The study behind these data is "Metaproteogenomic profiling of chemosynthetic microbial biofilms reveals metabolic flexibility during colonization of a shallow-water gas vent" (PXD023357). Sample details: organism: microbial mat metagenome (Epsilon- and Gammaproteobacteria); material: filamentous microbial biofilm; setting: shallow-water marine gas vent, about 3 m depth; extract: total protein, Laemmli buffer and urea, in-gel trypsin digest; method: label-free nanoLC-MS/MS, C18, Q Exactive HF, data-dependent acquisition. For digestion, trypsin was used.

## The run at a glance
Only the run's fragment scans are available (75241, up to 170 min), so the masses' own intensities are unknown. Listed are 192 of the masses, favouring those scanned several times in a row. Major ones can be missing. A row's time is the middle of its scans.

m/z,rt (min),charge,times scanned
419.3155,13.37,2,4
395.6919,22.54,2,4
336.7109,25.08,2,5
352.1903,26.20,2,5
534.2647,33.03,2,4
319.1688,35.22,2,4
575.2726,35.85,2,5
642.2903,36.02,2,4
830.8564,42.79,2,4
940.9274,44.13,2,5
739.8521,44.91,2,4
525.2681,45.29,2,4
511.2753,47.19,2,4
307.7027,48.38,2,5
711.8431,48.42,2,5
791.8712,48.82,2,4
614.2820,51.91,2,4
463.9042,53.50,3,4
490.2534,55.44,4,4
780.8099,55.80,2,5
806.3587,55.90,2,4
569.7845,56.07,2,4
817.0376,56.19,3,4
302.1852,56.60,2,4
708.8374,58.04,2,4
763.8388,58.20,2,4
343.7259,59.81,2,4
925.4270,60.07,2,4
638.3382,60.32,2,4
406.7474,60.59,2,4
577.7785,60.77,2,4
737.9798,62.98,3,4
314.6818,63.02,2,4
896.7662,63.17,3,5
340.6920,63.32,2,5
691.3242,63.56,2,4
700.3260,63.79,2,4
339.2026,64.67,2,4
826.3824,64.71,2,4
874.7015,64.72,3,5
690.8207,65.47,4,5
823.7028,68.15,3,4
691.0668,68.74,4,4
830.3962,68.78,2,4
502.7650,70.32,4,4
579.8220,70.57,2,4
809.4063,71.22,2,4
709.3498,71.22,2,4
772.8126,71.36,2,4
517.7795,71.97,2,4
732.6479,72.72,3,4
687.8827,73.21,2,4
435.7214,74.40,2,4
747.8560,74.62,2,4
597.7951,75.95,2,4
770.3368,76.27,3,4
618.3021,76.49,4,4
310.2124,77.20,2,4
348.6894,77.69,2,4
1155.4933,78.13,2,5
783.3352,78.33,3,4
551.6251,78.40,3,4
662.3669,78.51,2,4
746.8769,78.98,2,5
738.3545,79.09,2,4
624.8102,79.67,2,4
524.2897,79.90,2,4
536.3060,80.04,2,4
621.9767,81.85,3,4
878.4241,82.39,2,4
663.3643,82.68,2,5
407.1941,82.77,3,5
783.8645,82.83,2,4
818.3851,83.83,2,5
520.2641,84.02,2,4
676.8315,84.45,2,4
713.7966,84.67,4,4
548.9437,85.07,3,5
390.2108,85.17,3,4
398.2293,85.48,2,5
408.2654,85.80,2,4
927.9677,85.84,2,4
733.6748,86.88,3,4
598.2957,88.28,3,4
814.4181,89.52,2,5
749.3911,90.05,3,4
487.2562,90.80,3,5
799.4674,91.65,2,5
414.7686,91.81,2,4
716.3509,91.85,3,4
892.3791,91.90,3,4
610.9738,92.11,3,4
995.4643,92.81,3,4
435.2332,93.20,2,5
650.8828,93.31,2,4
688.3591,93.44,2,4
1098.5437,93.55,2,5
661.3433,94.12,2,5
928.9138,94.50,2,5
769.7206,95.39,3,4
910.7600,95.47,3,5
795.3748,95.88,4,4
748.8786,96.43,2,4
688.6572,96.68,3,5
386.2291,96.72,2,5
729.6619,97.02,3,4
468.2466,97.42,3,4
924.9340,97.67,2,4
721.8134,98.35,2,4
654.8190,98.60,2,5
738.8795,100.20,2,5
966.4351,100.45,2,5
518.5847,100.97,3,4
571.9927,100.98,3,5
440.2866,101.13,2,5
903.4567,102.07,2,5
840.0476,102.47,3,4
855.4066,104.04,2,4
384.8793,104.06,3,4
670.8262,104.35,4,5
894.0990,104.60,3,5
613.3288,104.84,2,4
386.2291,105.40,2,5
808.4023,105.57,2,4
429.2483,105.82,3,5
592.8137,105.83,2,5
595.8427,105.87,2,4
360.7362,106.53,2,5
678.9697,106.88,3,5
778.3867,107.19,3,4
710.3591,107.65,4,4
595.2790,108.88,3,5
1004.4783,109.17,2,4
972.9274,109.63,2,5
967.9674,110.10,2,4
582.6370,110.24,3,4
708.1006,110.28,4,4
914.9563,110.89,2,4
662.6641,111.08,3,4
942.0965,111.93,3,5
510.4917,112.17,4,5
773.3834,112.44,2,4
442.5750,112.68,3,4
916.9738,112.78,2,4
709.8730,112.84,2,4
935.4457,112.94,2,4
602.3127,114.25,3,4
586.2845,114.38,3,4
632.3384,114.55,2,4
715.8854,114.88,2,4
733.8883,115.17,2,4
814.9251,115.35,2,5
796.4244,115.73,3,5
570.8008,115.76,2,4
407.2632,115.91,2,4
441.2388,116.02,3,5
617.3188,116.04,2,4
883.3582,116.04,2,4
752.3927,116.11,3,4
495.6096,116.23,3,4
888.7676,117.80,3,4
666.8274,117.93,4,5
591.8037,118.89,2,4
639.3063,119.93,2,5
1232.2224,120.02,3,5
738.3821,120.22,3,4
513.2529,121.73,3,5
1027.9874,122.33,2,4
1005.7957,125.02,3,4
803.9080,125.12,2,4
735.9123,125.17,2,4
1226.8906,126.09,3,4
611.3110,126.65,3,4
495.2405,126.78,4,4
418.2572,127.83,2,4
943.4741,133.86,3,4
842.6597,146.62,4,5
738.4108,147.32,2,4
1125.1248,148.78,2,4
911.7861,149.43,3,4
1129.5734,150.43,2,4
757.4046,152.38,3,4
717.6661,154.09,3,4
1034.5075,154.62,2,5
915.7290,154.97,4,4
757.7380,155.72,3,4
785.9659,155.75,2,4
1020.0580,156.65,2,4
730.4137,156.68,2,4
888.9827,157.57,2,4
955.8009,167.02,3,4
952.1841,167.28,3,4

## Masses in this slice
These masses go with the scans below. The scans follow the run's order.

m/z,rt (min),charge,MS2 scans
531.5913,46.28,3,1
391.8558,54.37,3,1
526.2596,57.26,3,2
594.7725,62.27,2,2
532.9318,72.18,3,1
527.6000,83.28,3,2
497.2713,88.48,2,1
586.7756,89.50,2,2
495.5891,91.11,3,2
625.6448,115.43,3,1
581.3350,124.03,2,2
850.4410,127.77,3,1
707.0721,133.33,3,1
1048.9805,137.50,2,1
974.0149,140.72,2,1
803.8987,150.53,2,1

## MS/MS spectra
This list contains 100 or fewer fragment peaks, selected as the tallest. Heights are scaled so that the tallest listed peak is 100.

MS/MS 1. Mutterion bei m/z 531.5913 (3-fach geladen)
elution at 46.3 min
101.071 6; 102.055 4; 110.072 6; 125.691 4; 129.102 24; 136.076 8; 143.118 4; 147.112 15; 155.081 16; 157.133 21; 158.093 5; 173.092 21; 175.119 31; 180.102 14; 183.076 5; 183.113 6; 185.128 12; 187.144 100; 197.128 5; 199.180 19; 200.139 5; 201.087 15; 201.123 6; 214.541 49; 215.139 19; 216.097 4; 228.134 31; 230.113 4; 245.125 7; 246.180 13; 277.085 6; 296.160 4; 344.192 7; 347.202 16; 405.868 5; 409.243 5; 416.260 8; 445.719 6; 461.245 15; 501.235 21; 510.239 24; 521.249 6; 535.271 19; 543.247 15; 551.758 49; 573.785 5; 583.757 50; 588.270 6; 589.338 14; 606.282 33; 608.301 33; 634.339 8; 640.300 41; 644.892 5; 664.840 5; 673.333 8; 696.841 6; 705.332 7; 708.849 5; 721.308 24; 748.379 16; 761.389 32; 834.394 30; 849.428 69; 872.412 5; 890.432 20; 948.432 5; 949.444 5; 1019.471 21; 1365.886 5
Annotation:
a_1 102.055
y_1-NH3 158.093
a_2 173.092
y_1 175.119
b_2-H2O 183.076
b_2 201.087
b_3-H2O 296.160
y_3 347.202
b_4-H2O 409.243
y_8 2+ 445.719
y_4 461.245
y_9-H2O 2+ 501.235
y_9 2+ 510.239
y_10-CH4SO 2+ 551.758
y_10 2+ 583.757
y_5 589.338
y_11-CH4SO 2+ 608.301
y_11 2+ 640.300
y_12-CH4SO 2+ 664.840
y_12 2+ 696.841
y_7 761.389
y_8-H2O 872.412
y_8 890.432
y_9 1019.471
First choice: EALLM[Oxidation]EEGDKNATR
Certainty: 99%

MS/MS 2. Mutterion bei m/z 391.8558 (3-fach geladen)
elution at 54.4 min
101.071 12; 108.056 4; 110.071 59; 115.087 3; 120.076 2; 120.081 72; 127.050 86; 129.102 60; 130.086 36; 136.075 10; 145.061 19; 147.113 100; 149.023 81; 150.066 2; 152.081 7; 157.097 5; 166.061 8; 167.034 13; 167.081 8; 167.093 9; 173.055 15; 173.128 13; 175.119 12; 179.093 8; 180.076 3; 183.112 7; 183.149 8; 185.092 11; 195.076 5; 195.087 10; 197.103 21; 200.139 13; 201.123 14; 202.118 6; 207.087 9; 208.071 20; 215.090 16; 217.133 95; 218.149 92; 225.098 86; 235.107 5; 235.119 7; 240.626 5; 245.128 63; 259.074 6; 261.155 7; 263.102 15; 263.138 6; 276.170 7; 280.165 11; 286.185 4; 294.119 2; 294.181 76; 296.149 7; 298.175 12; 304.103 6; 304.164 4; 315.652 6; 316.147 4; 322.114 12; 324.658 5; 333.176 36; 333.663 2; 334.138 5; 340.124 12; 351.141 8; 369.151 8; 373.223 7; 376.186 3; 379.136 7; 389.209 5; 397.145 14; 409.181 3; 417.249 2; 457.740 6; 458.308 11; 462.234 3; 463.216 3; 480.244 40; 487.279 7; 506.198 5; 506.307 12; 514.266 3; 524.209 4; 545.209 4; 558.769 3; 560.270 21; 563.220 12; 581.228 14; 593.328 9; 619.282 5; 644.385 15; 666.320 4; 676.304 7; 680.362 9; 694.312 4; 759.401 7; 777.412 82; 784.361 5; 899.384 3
Annotation:
imm(H) 110.071
imm(F) 120.081
y_1-H2O 129.102
y_1-NH3 130.086
a_2 145.061
y_1 147.113
y_3 2+ 167.093
b_2 173.055
y_2-H2O 200.139
y_2-NH3 201.123
y_2 218.149
y_4 2+ 240.626
internal PSI-H2O 280.165
internal PSI 298.175
y_3-NH3 316.147
internal DSH-H2O 322.114
y_3 333.176
internal FDA 334.138
internal DSH 340.124
a_4 369.151
internal IFD 376.186
b_4-H2O 379.136
y_7 2+ 389.209
b_4 397.145
internal SHPS 409.181
y_8 2+ 457.740
y_4-H2O 462.234
y_4-NH3 463.216
y_4 480.244
y_10 2+ 558.769
internal PSIFD 560.270
b_6-H2O 563.220
b_6 581.228
y_5 593.328
a_7 666.320
b_7-H2O 676.304
y_6 680.362
b_7 694.312
y_7-H2O 759.401
y_7 777.412
First choice: GDSHPSIFDAK
Certainty: 99%

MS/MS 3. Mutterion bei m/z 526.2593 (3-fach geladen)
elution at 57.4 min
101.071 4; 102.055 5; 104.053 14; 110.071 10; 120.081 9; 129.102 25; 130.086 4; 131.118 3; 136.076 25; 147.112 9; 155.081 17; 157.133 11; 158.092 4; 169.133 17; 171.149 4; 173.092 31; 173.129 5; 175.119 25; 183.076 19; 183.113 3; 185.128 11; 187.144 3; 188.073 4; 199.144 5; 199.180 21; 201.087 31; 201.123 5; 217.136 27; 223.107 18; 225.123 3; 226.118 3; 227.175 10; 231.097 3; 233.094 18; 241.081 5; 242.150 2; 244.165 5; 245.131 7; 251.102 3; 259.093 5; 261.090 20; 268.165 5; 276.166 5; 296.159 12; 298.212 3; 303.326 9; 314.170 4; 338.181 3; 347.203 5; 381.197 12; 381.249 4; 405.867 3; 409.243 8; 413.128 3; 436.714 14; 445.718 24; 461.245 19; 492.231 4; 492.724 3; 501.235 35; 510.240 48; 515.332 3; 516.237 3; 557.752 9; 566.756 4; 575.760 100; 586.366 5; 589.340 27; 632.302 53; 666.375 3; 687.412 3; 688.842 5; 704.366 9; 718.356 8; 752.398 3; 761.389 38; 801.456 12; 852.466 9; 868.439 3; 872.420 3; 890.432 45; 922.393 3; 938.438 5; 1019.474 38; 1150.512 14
Against scan 1, this peptide measures about 16.00 Da lighter. The peaks in common include scan 1's y_3, y_4, y_5, y_7, y_8, y_8 2+, y_9 and y_9 2+. Moved by the same mass, divided by the ion's charge: that scan's y_10 2+ to 575.760, y_11 2+ to 632.302, y_12 2+ to 688.842.
Annotation:
a_1 102.055
imm(M) 104.053
internal AL-CO 157.133
y_1-NH3 158.092
a_2 173.092
y_1 175.119
b_2-H2O 183.076
internal AL 185.128
internal LL-CO 199.180
b_2 201.087
internal LM-CO 217.136
internal LL 227.175
internal EE-CO 231.097
internal ME-CO 233.094
internal EE-H2O 241.081
internal LM 245.131
internal EE 259.093
internal ME 261.090
y_2 276.166
b_3-H2O 296.159
internal ALL 298.212
b_3 314.170
y_3 347.203
y_7 2+ 381.197
b_4-H2O 409.243
y_8-H2O 2+ 436.714
y_8 2+ 445.718
y_4 461.245
y_9-H2O 2+ 501.235
y_9 2+ 510.240
y_10-H2O 2+ 566.756
y_10 2+ 575.760
y_5 589.340
y_11 2+ 632.302
y_12 2+ 688.842
y_6 704.366
y_7 761.389
y_8-H2O 872.420
y_8 890.432
y_9 1019.474
y_10 1150.512
First choice: EALLMEEGDKNATR
Certainty: 99%

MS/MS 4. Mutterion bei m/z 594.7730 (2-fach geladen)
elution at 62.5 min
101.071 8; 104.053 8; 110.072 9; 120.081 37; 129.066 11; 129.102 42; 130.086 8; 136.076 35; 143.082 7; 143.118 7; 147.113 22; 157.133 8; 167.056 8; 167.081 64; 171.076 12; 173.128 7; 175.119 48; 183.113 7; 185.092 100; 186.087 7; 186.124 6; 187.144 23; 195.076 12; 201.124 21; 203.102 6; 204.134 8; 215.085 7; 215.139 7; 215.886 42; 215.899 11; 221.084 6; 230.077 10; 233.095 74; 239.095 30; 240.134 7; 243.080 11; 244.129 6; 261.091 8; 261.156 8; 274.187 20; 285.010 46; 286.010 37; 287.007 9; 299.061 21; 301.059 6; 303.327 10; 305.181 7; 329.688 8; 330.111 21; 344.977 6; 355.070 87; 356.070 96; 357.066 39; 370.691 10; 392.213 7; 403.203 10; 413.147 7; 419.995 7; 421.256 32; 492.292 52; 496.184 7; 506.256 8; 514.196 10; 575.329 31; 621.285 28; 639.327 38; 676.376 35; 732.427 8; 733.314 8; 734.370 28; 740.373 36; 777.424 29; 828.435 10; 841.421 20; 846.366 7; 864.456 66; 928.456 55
Annotation:
imm(M) 104.053
imm(F) 120.081
y_1 175.119
a_2 233.095
b_2-H2O 243.080
b_2 261.091
y_2 274.187
b_3-H2O 330.111
y_6 2+ 370.691
y_3 421.256
y_4 492.292
y_5-CH4SO 575.329
y_5 639.327
y_6-CH4SO 676.376
y_6 740.373
y_7-CH4SO 777.424
y_7 841.421
y_8-CH4SO 864.456
y_8 928.456
First choice: EMSTTM[Oxidation]AFVR
Certainty: 99%

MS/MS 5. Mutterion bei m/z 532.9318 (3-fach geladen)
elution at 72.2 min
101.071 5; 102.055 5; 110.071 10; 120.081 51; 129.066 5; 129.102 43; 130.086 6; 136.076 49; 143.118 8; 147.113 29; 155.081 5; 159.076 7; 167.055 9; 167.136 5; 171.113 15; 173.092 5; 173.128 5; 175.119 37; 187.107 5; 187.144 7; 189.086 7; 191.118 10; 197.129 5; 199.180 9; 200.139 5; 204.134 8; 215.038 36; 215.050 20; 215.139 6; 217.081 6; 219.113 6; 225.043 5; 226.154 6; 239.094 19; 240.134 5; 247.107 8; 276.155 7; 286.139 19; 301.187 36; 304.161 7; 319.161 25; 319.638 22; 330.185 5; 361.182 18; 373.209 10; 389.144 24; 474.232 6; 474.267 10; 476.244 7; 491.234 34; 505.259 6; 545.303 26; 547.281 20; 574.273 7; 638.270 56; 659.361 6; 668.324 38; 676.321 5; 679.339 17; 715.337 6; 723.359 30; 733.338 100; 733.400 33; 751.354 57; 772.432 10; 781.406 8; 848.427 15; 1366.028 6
Annotation:
imm(E) 102.055
imm(Y) 136.076
y_1 175.119
y_2 304.161
b_5 2+ 319.638
y_4 476.244
b_4 491.234
y_5 547.281
b_5-CH4SO 574.273
b_5 638.270
y_6 676.321
y_7-H2O 715.337
a_6 723.359
y_7 733.338
b_6 751.354
First choice: RNYGM[Oxidation]LIGEATAER
Certainty: 99%
Likely interfering peptide: EYNLALGER (2+), giving y_3 361.182, y_4 474.267, y_5 545.303, y_7 772.432

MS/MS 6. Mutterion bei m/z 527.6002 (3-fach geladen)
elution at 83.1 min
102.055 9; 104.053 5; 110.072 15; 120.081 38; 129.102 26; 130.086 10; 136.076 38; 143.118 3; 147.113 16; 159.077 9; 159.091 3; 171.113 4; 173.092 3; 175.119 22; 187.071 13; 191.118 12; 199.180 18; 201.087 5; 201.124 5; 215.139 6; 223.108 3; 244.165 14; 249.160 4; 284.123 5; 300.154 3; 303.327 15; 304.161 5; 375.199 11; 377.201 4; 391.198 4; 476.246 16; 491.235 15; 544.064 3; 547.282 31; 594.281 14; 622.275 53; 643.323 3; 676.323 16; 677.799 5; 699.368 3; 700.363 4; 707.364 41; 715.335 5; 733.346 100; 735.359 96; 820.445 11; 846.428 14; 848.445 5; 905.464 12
Relative to scan 5, this peptide measures about 15.99 Da lighter. Shared peaks include that scan's b_4, y_1, y_2, y_4, y_5, y_6 and y_7. Moved by the same mass: that scan's b_5 to 622.275, b_6 to 735.359.
Annotation:
imm(E) 102.055
imm(M) 104.053
imm(Y) 136.076
internal IG-CO 143.118
internal GE-CO 159.077
internal IG 171.113
internal AT 173.092
y_1 175.119
internal GE 187.071
internal EA 201.087
internal IGE 300.154
y_2 304.161
y_3 375.199
y_4 476.246
b_4 491.235
y_5 547.282
a_5 594.281
b_5 622.275
y_6 676.323
a_6 707.364
y_7-H2O 715.335
y_7 733.346
b_6 735.359
a_7 820.445
y_8 846.428
b_7 848.445
b_8 905.464
First choice: RNYGMLIGEATAER
Certainty: 99%

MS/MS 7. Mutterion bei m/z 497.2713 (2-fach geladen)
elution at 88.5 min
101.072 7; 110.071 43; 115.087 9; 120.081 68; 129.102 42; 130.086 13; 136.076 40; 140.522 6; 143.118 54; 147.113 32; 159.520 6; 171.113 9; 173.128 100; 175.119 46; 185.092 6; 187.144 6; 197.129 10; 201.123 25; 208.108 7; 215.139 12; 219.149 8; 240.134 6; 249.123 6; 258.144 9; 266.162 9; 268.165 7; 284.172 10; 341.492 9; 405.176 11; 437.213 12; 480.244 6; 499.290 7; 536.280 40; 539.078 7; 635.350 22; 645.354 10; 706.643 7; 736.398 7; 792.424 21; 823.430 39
Annotation: no ion series assigned
First choice: no reliable match

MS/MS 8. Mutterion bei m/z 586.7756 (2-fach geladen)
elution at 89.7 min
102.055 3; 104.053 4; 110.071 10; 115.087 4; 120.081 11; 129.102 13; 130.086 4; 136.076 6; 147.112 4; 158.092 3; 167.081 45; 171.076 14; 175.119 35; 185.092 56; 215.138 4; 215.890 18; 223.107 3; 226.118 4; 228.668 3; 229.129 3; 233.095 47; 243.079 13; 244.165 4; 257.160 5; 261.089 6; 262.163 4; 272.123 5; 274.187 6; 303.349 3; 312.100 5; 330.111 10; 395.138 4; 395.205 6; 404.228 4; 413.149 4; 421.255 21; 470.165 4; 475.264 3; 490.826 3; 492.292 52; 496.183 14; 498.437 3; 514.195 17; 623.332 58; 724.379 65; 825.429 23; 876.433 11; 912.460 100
Compared with scan 4, this peptide measures about 15.99 Da lighter. Recurring here: that scan's b_2, y_1, y_2, y_3 and y_4. Shifted by that mass: that scan's y_5 to 623.332, y_6 to 724.379, y_7 to 825.429, y_8 to 912.460.
Annotation:
a_1 102.055
imm(M) 104.053
imm(F) 120.081
y_1-NH3 158.092
y_1 175.119
a_2 233.095
b_2-H2O 243.079
y_2-NH3 257.160
b_2 261.089
y_2 274.187
b_3-H2O 330.111
y_3-NH3 404.228
y_3 421.255
y_4-NH3 475.264
y_4 492.292
y_5 623.332
y_6 724.379
y_7 825.429
y_8 912.460
First choice: EMSTTMAFVR
Certainty: 99%

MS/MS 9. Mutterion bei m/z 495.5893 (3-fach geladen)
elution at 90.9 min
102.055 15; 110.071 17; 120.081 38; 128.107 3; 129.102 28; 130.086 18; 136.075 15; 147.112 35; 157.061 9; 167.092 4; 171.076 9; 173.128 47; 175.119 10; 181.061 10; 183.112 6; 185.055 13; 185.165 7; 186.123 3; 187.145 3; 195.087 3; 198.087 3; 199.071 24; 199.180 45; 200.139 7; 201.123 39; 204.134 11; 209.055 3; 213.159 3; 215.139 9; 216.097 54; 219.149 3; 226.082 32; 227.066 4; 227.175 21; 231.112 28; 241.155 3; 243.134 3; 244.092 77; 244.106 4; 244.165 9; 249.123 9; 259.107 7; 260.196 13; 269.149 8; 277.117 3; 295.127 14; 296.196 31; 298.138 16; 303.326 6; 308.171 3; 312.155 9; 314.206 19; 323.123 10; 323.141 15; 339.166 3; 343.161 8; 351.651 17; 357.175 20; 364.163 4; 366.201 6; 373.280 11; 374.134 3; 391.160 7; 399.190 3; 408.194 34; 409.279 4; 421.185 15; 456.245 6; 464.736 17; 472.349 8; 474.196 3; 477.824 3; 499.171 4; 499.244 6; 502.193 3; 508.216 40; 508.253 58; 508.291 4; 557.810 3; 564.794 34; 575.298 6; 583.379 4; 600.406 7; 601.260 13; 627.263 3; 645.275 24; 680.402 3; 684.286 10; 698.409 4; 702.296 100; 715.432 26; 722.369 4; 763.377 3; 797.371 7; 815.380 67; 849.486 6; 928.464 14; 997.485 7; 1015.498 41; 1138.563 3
Annotation:
imm(E) 102.055
imm(H) 110.071
y_1-H2O 129.102
y_1-NH3 130.086
y_1 147.112
internal GH-CO 167.092
internal IS-CO 173.128
internal IS-H2O 183.112
y_2-H2O 186.123
internal GH 195.087
internal II-CO 199.180
internal IS 201.123
y_2 204.134
internal EI-CO 215.139
a_2 216.097
b_2-H2O 226.082
b_2-NH3 227.066
internal II 227.175
internal EI 243.134
b_2 244.092
internal IIS-H2O 296.196
internal IGH 308.171
internal IIS 314.206
y_6 2+ 323.141
b_3-H2O 339.166
y_7 2+ 351.651
b_3 357.175
y_3 364.163
y_8-H2O 2+ 399.190
y_8 2+ 408.194
y_4 421.185
y_9 2+ 464.736
y_10-H2O 2+ 499.244
y_5 508.216
y_10 2+ 508.253
y_11 2+ 564.794
y_6-H2O 627.263
y_6 645.275
y_7-H2O 684.286
y_7 702.296
y_8-H2O 797.371
y_8 815.380
y_9 928.464
y_10-H2O 997.485
y_10 1015.498
First choice: NEIISIIGHSGC[Carbamidomethyl]GK
Certainty: 99%

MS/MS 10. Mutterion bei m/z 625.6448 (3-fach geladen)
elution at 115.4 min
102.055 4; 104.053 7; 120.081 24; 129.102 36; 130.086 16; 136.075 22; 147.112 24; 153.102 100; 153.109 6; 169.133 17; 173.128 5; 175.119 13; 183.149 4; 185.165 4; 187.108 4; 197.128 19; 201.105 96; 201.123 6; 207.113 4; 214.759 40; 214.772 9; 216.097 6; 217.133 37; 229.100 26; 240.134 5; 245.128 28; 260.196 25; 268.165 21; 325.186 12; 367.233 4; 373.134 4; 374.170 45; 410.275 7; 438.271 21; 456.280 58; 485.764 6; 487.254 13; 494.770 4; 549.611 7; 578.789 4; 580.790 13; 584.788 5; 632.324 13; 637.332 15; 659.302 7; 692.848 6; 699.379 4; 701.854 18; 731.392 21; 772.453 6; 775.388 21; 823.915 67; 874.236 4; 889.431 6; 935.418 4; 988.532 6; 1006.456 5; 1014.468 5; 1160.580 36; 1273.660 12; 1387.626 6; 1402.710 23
Annotation:
imm(E) 102.055
imm(M) 104.053
imm(F) 120.081
y_1-H2O 129.102
y_1-NH3 130.086
y_1 147.112
a_2 201.105
internal PF-CO 217.133
b_2 229.100
internal PF 245.128
y_2 260.196
internal NEE 373.134
internal PFE 374.170
y_8-H2O 2+ 485.764
internal PFEL 487.254
y_8 2+ 494.770
y_14 3+ 549.611
y_10 2+ 580.790
y_5 632.324
y_11 2+ 637.332
internal PFELGD 659.302
y_12-H2O 2+ 692.848
y_12 2+ 701.854
y_6 731.392
y_13 2+ 775.388
y_14 2+ 823.915
y_15 2+ 889.431
y_8 988.532
y_10 1160.580
y_11 1273.660
y_12 1402.710
First choice: PMPFELGDEKVNEEIK
Certainty: 99%

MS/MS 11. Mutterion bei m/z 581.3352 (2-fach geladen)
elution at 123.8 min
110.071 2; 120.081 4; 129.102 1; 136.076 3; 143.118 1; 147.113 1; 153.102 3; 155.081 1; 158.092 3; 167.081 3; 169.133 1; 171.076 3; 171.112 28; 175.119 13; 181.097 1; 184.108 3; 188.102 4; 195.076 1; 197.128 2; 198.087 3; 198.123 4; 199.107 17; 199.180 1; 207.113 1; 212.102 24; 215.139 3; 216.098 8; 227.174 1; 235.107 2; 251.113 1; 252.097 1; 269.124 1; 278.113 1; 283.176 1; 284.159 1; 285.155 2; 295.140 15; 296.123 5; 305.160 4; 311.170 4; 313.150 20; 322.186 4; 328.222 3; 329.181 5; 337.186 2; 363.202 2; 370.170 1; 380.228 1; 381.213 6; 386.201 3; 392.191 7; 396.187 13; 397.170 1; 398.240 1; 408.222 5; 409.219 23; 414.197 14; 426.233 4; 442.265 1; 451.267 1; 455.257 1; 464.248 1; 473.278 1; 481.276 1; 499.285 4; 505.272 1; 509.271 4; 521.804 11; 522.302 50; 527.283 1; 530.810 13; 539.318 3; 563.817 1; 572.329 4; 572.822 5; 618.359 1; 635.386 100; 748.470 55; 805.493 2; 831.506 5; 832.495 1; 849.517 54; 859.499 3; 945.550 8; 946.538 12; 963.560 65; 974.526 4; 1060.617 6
Annotation:
imm(F) 120.081
y_1-NH3 158.092
a_2 171.112
y_1 175.119
b_2-H2O 181.097
internal PN-CO 184.108
internal NT-CO 188.102
internal TI-H2O 197.128
internal NT-H2O 198.087
b_2 199.107
internal IL-CO 199.180
internal SF-CO 207.113
internal PN 212.102
internal TI 215.139
internal NT 216.098
internal IL 227.174
internal SF 235.107
a_3 285.155
b_3-H2O 295.140
b_3-NH3 296.123
y_2-NH3 305.160
internal NTI-H2O 311.170
b_3 313.150
y_2 322.186
internal TIL 328.222
internal NTI 329.181
a_4 386.201
y_3-NH3 392.191
b_4-H2O 396.187
b_4-NH3 397.170
y_3 409.219
b_4 414.197
internal PNTI 426.233
internal NTIL 442.265
y_8-H2O 2+ 473.278
a_5 499.285
y_4-NH3 505.272
b_5-H2O 509.271
y_9-H2O 2+ 521.804
y_4 522.302
b_5 527.283
y_9 2+ 530.810
internal PNTIL 539.318
prec-H2O 2+ 572.329
prec-NH3 2+ 572.822
y_5-NH3 618.359
y_5 635.386
y_6 748.470
y_7-H2O 831.506
y_7-NH3 832.495
y_7 849.517
y_8-H2O 945.550
y_8-NH3 946.538
y_8 963.560
y_9 1060.617
First choice: TPNTILISFR
Certainty: 99%

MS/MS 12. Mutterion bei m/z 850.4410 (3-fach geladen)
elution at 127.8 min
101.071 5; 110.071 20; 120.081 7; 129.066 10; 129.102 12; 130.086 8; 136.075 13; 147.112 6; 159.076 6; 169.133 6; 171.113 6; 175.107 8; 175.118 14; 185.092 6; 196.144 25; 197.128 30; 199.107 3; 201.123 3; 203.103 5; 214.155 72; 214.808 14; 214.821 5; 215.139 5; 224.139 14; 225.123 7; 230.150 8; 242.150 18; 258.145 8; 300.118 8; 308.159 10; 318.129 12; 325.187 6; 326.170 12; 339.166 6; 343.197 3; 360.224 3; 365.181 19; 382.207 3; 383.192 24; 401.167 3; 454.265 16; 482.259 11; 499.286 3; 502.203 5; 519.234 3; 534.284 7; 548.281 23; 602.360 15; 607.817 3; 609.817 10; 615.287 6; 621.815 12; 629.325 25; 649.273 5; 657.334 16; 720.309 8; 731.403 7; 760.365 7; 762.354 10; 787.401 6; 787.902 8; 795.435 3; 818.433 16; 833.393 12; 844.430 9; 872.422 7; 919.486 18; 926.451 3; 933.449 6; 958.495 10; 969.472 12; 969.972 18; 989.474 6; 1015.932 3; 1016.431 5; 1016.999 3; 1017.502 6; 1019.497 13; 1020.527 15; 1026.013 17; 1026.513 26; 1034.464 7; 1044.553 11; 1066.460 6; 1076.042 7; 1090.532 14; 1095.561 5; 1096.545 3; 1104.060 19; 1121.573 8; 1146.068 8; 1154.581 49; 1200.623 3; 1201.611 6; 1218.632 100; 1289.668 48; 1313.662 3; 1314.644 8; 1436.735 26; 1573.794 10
Annotation: no ion series assigned
First choice: no peptide assigned

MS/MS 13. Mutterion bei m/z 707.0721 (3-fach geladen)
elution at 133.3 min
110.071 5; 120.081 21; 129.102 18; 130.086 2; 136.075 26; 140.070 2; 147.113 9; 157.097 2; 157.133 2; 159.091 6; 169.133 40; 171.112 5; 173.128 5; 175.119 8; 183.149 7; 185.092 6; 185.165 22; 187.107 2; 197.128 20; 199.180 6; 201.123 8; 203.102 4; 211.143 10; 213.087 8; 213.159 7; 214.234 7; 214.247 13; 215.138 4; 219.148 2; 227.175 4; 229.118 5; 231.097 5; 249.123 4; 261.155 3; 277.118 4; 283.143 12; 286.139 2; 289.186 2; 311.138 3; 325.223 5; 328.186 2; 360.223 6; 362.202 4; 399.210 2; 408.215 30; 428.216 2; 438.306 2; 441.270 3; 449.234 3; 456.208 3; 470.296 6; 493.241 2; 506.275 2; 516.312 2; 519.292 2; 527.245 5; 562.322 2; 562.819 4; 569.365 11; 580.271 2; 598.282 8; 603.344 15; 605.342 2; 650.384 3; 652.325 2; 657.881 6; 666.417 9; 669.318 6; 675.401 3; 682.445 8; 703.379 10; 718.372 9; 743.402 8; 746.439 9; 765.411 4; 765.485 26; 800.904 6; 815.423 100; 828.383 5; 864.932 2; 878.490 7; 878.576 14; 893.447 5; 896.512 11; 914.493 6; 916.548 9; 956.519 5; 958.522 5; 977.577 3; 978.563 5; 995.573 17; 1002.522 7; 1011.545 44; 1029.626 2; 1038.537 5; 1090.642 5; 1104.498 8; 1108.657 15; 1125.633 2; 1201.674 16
Annotation: no ion series assigned
First choice: unassigned

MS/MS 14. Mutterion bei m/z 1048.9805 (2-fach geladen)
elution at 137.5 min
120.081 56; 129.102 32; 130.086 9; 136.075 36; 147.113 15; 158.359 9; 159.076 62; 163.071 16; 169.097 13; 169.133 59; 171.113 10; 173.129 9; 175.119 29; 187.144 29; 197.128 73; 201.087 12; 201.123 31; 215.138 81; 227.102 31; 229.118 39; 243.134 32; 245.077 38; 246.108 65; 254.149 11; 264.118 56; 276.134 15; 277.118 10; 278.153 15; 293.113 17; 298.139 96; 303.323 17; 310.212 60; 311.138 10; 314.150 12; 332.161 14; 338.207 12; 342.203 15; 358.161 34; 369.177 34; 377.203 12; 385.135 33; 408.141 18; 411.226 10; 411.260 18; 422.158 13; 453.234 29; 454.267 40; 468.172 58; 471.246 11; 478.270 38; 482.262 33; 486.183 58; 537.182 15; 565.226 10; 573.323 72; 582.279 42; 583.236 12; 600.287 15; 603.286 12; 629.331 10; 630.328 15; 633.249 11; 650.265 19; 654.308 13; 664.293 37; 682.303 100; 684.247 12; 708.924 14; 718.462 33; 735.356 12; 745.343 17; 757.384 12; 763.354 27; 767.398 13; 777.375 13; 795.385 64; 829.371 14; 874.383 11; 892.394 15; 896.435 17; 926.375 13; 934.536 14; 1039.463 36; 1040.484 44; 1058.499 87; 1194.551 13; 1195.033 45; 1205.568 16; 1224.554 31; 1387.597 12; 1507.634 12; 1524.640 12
Annotation:
imm(F) 120.081
imm(Y) 136.075
y_2 163.071
a_2 215.138
b_2 243.134
y_3-H2O 246.108
y_3 264.118
internal PIV 310.212
b_3-H2O 338.207
internal LLD 342.203
internal LDE 358.161
internal PGDD 385.135
internal DEY 408.141
internal TPIV 411.260
internal EYE 422.158
b_4-H2O 453.234
b_4 471.246
internal PGDDT 486.183
internal DEYE 537.182
y_6 573.323
b_5-H2O 582.279
internal PGDDTP 583.236
b_5 600.287
a_6 735.356
b_6-H2O 745.343
b_6 763.354
b_7-H2O 874.383
b_7 892.394
b_8 1039.463
y_11 1058.499
y_12 1205.568
b_13 1524.640
First choice: ELLDEYEFPGDDTPIVTGS
Certainty: 99%

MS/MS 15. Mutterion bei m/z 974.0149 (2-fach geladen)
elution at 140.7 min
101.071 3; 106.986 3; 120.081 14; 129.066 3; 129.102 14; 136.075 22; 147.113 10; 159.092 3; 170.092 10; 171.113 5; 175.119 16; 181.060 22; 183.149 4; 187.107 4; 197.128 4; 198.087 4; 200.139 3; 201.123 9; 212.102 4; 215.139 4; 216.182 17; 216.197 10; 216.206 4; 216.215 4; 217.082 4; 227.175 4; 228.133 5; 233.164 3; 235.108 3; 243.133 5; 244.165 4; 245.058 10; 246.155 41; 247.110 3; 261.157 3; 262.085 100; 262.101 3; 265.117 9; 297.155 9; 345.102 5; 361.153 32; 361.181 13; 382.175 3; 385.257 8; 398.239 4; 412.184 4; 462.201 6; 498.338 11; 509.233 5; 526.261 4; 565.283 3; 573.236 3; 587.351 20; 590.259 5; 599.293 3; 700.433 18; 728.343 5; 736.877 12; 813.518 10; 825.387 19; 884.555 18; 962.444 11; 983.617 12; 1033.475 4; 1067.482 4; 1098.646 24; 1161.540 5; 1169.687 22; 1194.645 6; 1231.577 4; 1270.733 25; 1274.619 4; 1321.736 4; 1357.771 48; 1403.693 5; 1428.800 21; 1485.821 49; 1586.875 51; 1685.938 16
Annotation:
internal GA-CO 101.071
internal GA 129.066
internal VA 171.113
y_1 175.119
b_2-CH4SO 198.087
internal VT 201.123
internal II 227.175
b_2-NH3 245.058
y_2 246.155
internal M[Oxidation]V 247.110
b_2 262.085
b_3-CH4SO 297.155
b_3 361.153
y_3 361.181
b_4 462.201
b_6-CH4SO 526.261
b_6-NH3 573.236
y_5 587.351
b_6 590.259
y_6 700.433
y_7 813.518
y_8 884.555
y_9 983.617
y_10 1098.646
y_11 1169.687
y_12 1270.733
y_13 1357.771
y_14 1428.800
y_15 1485.821
y_17 1685.938
First choice: NM[Oxidation]VTGASTADVAIILIDAR
Certainty: 99%

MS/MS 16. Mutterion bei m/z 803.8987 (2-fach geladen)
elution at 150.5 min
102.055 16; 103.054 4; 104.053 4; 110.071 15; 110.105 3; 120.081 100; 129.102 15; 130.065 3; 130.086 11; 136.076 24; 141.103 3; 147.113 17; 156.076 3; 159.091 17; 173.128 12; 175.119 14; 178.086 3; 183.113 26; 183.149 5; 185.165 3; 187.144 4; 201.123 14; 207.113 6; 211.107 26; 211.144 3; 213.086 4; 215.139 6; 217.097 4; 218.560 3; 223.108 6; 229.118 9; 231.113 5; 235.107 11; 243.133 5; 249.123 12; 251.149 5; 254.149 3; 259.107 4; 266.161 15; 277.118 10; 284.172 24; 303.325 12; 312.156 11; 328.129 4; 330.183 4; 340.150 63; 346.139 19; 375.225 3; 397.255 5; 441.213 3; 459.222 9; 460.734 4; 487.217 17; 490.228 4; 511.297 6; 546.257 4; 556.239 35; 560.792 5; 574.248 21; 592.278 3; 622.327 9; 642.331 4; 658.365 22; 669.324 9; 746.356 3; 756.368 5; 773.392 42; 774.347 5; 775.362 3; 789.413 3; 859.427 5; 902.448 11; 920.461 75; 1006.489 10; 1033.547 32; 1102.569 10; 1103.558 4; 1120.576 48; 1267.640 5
Annotation:
imm(E) 102.055
imm(H) 110.071
imm(F) 120.081
y_1-H2O 129.102
y_1-NH3 130.086
y_1 147.113
internal SL-CO 173.128
a_2 183.113
internal SL 201.123
internal FS-CO 207.113
b_2 211.107
internal FS-H2O 217.097
internal VE 229.118
internal FS 235.107
internal EF-CO 249.123
internal LH 251.149
internal EF-H2O 259.107
y_2-H2O 266.161
internal EF 277.118
y_2 284.172
a_3 312.156
b_3 340.150
y_3 397.255
a_4 459.222
y_7 2+ 460.734
b_4 487.217
internal DFNL 490.228
y_4 511.297
a_5 546.257
b_5-H2O 556.239
y_9 2+ 560.792
b_5 574.248
y_5 658.365
b_6-H2O 669.324
y_6-NH3 756.368
y_6 773.392
y_7-H2O 902.448
y_7 920.461
y_8 1033.547
y_9-H2O 1102.569
y_9-NH3 1103.558
y_9 1120.576
y_10 1267.640
First choice: [Gln->pyro-Glu]-QVEFSLFDFNLHK
Certainty: 99%

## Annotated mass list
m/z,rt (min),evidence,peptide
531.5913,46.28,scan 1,EALLM[Oxidation]EEGDKNATR
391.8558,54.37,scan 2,GDSHPSIFDAK
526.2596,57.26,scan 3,EALLMEEGDKNATR
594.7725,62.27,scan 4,EMSTTM[Oxidation]AFVR
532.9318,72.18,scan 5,RNYGM[Oxidation]LIGEATAER
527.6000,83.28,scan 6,RNYGMLIGEATAER
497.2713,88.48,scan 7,not assigned
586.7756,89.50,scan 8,EMSTTMAFVR
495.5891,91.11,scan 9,NEIISIIGHSGC[Carbamidomethyl]GK
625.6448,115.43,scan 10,PMPFELGDEKVNEEIK
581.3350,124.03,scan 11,TPNTILISFR
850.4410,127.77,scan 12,not assigned
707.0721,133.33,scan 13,not assigned
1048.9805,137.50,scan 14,ELLDEYEFPGDDTPIVTGS
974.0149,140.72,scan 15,NM[Oxidation]VTGASTADVAIILIDAR
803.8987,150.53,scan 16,[Gln->pyro-Glu]-QVEFSLFDFNLHK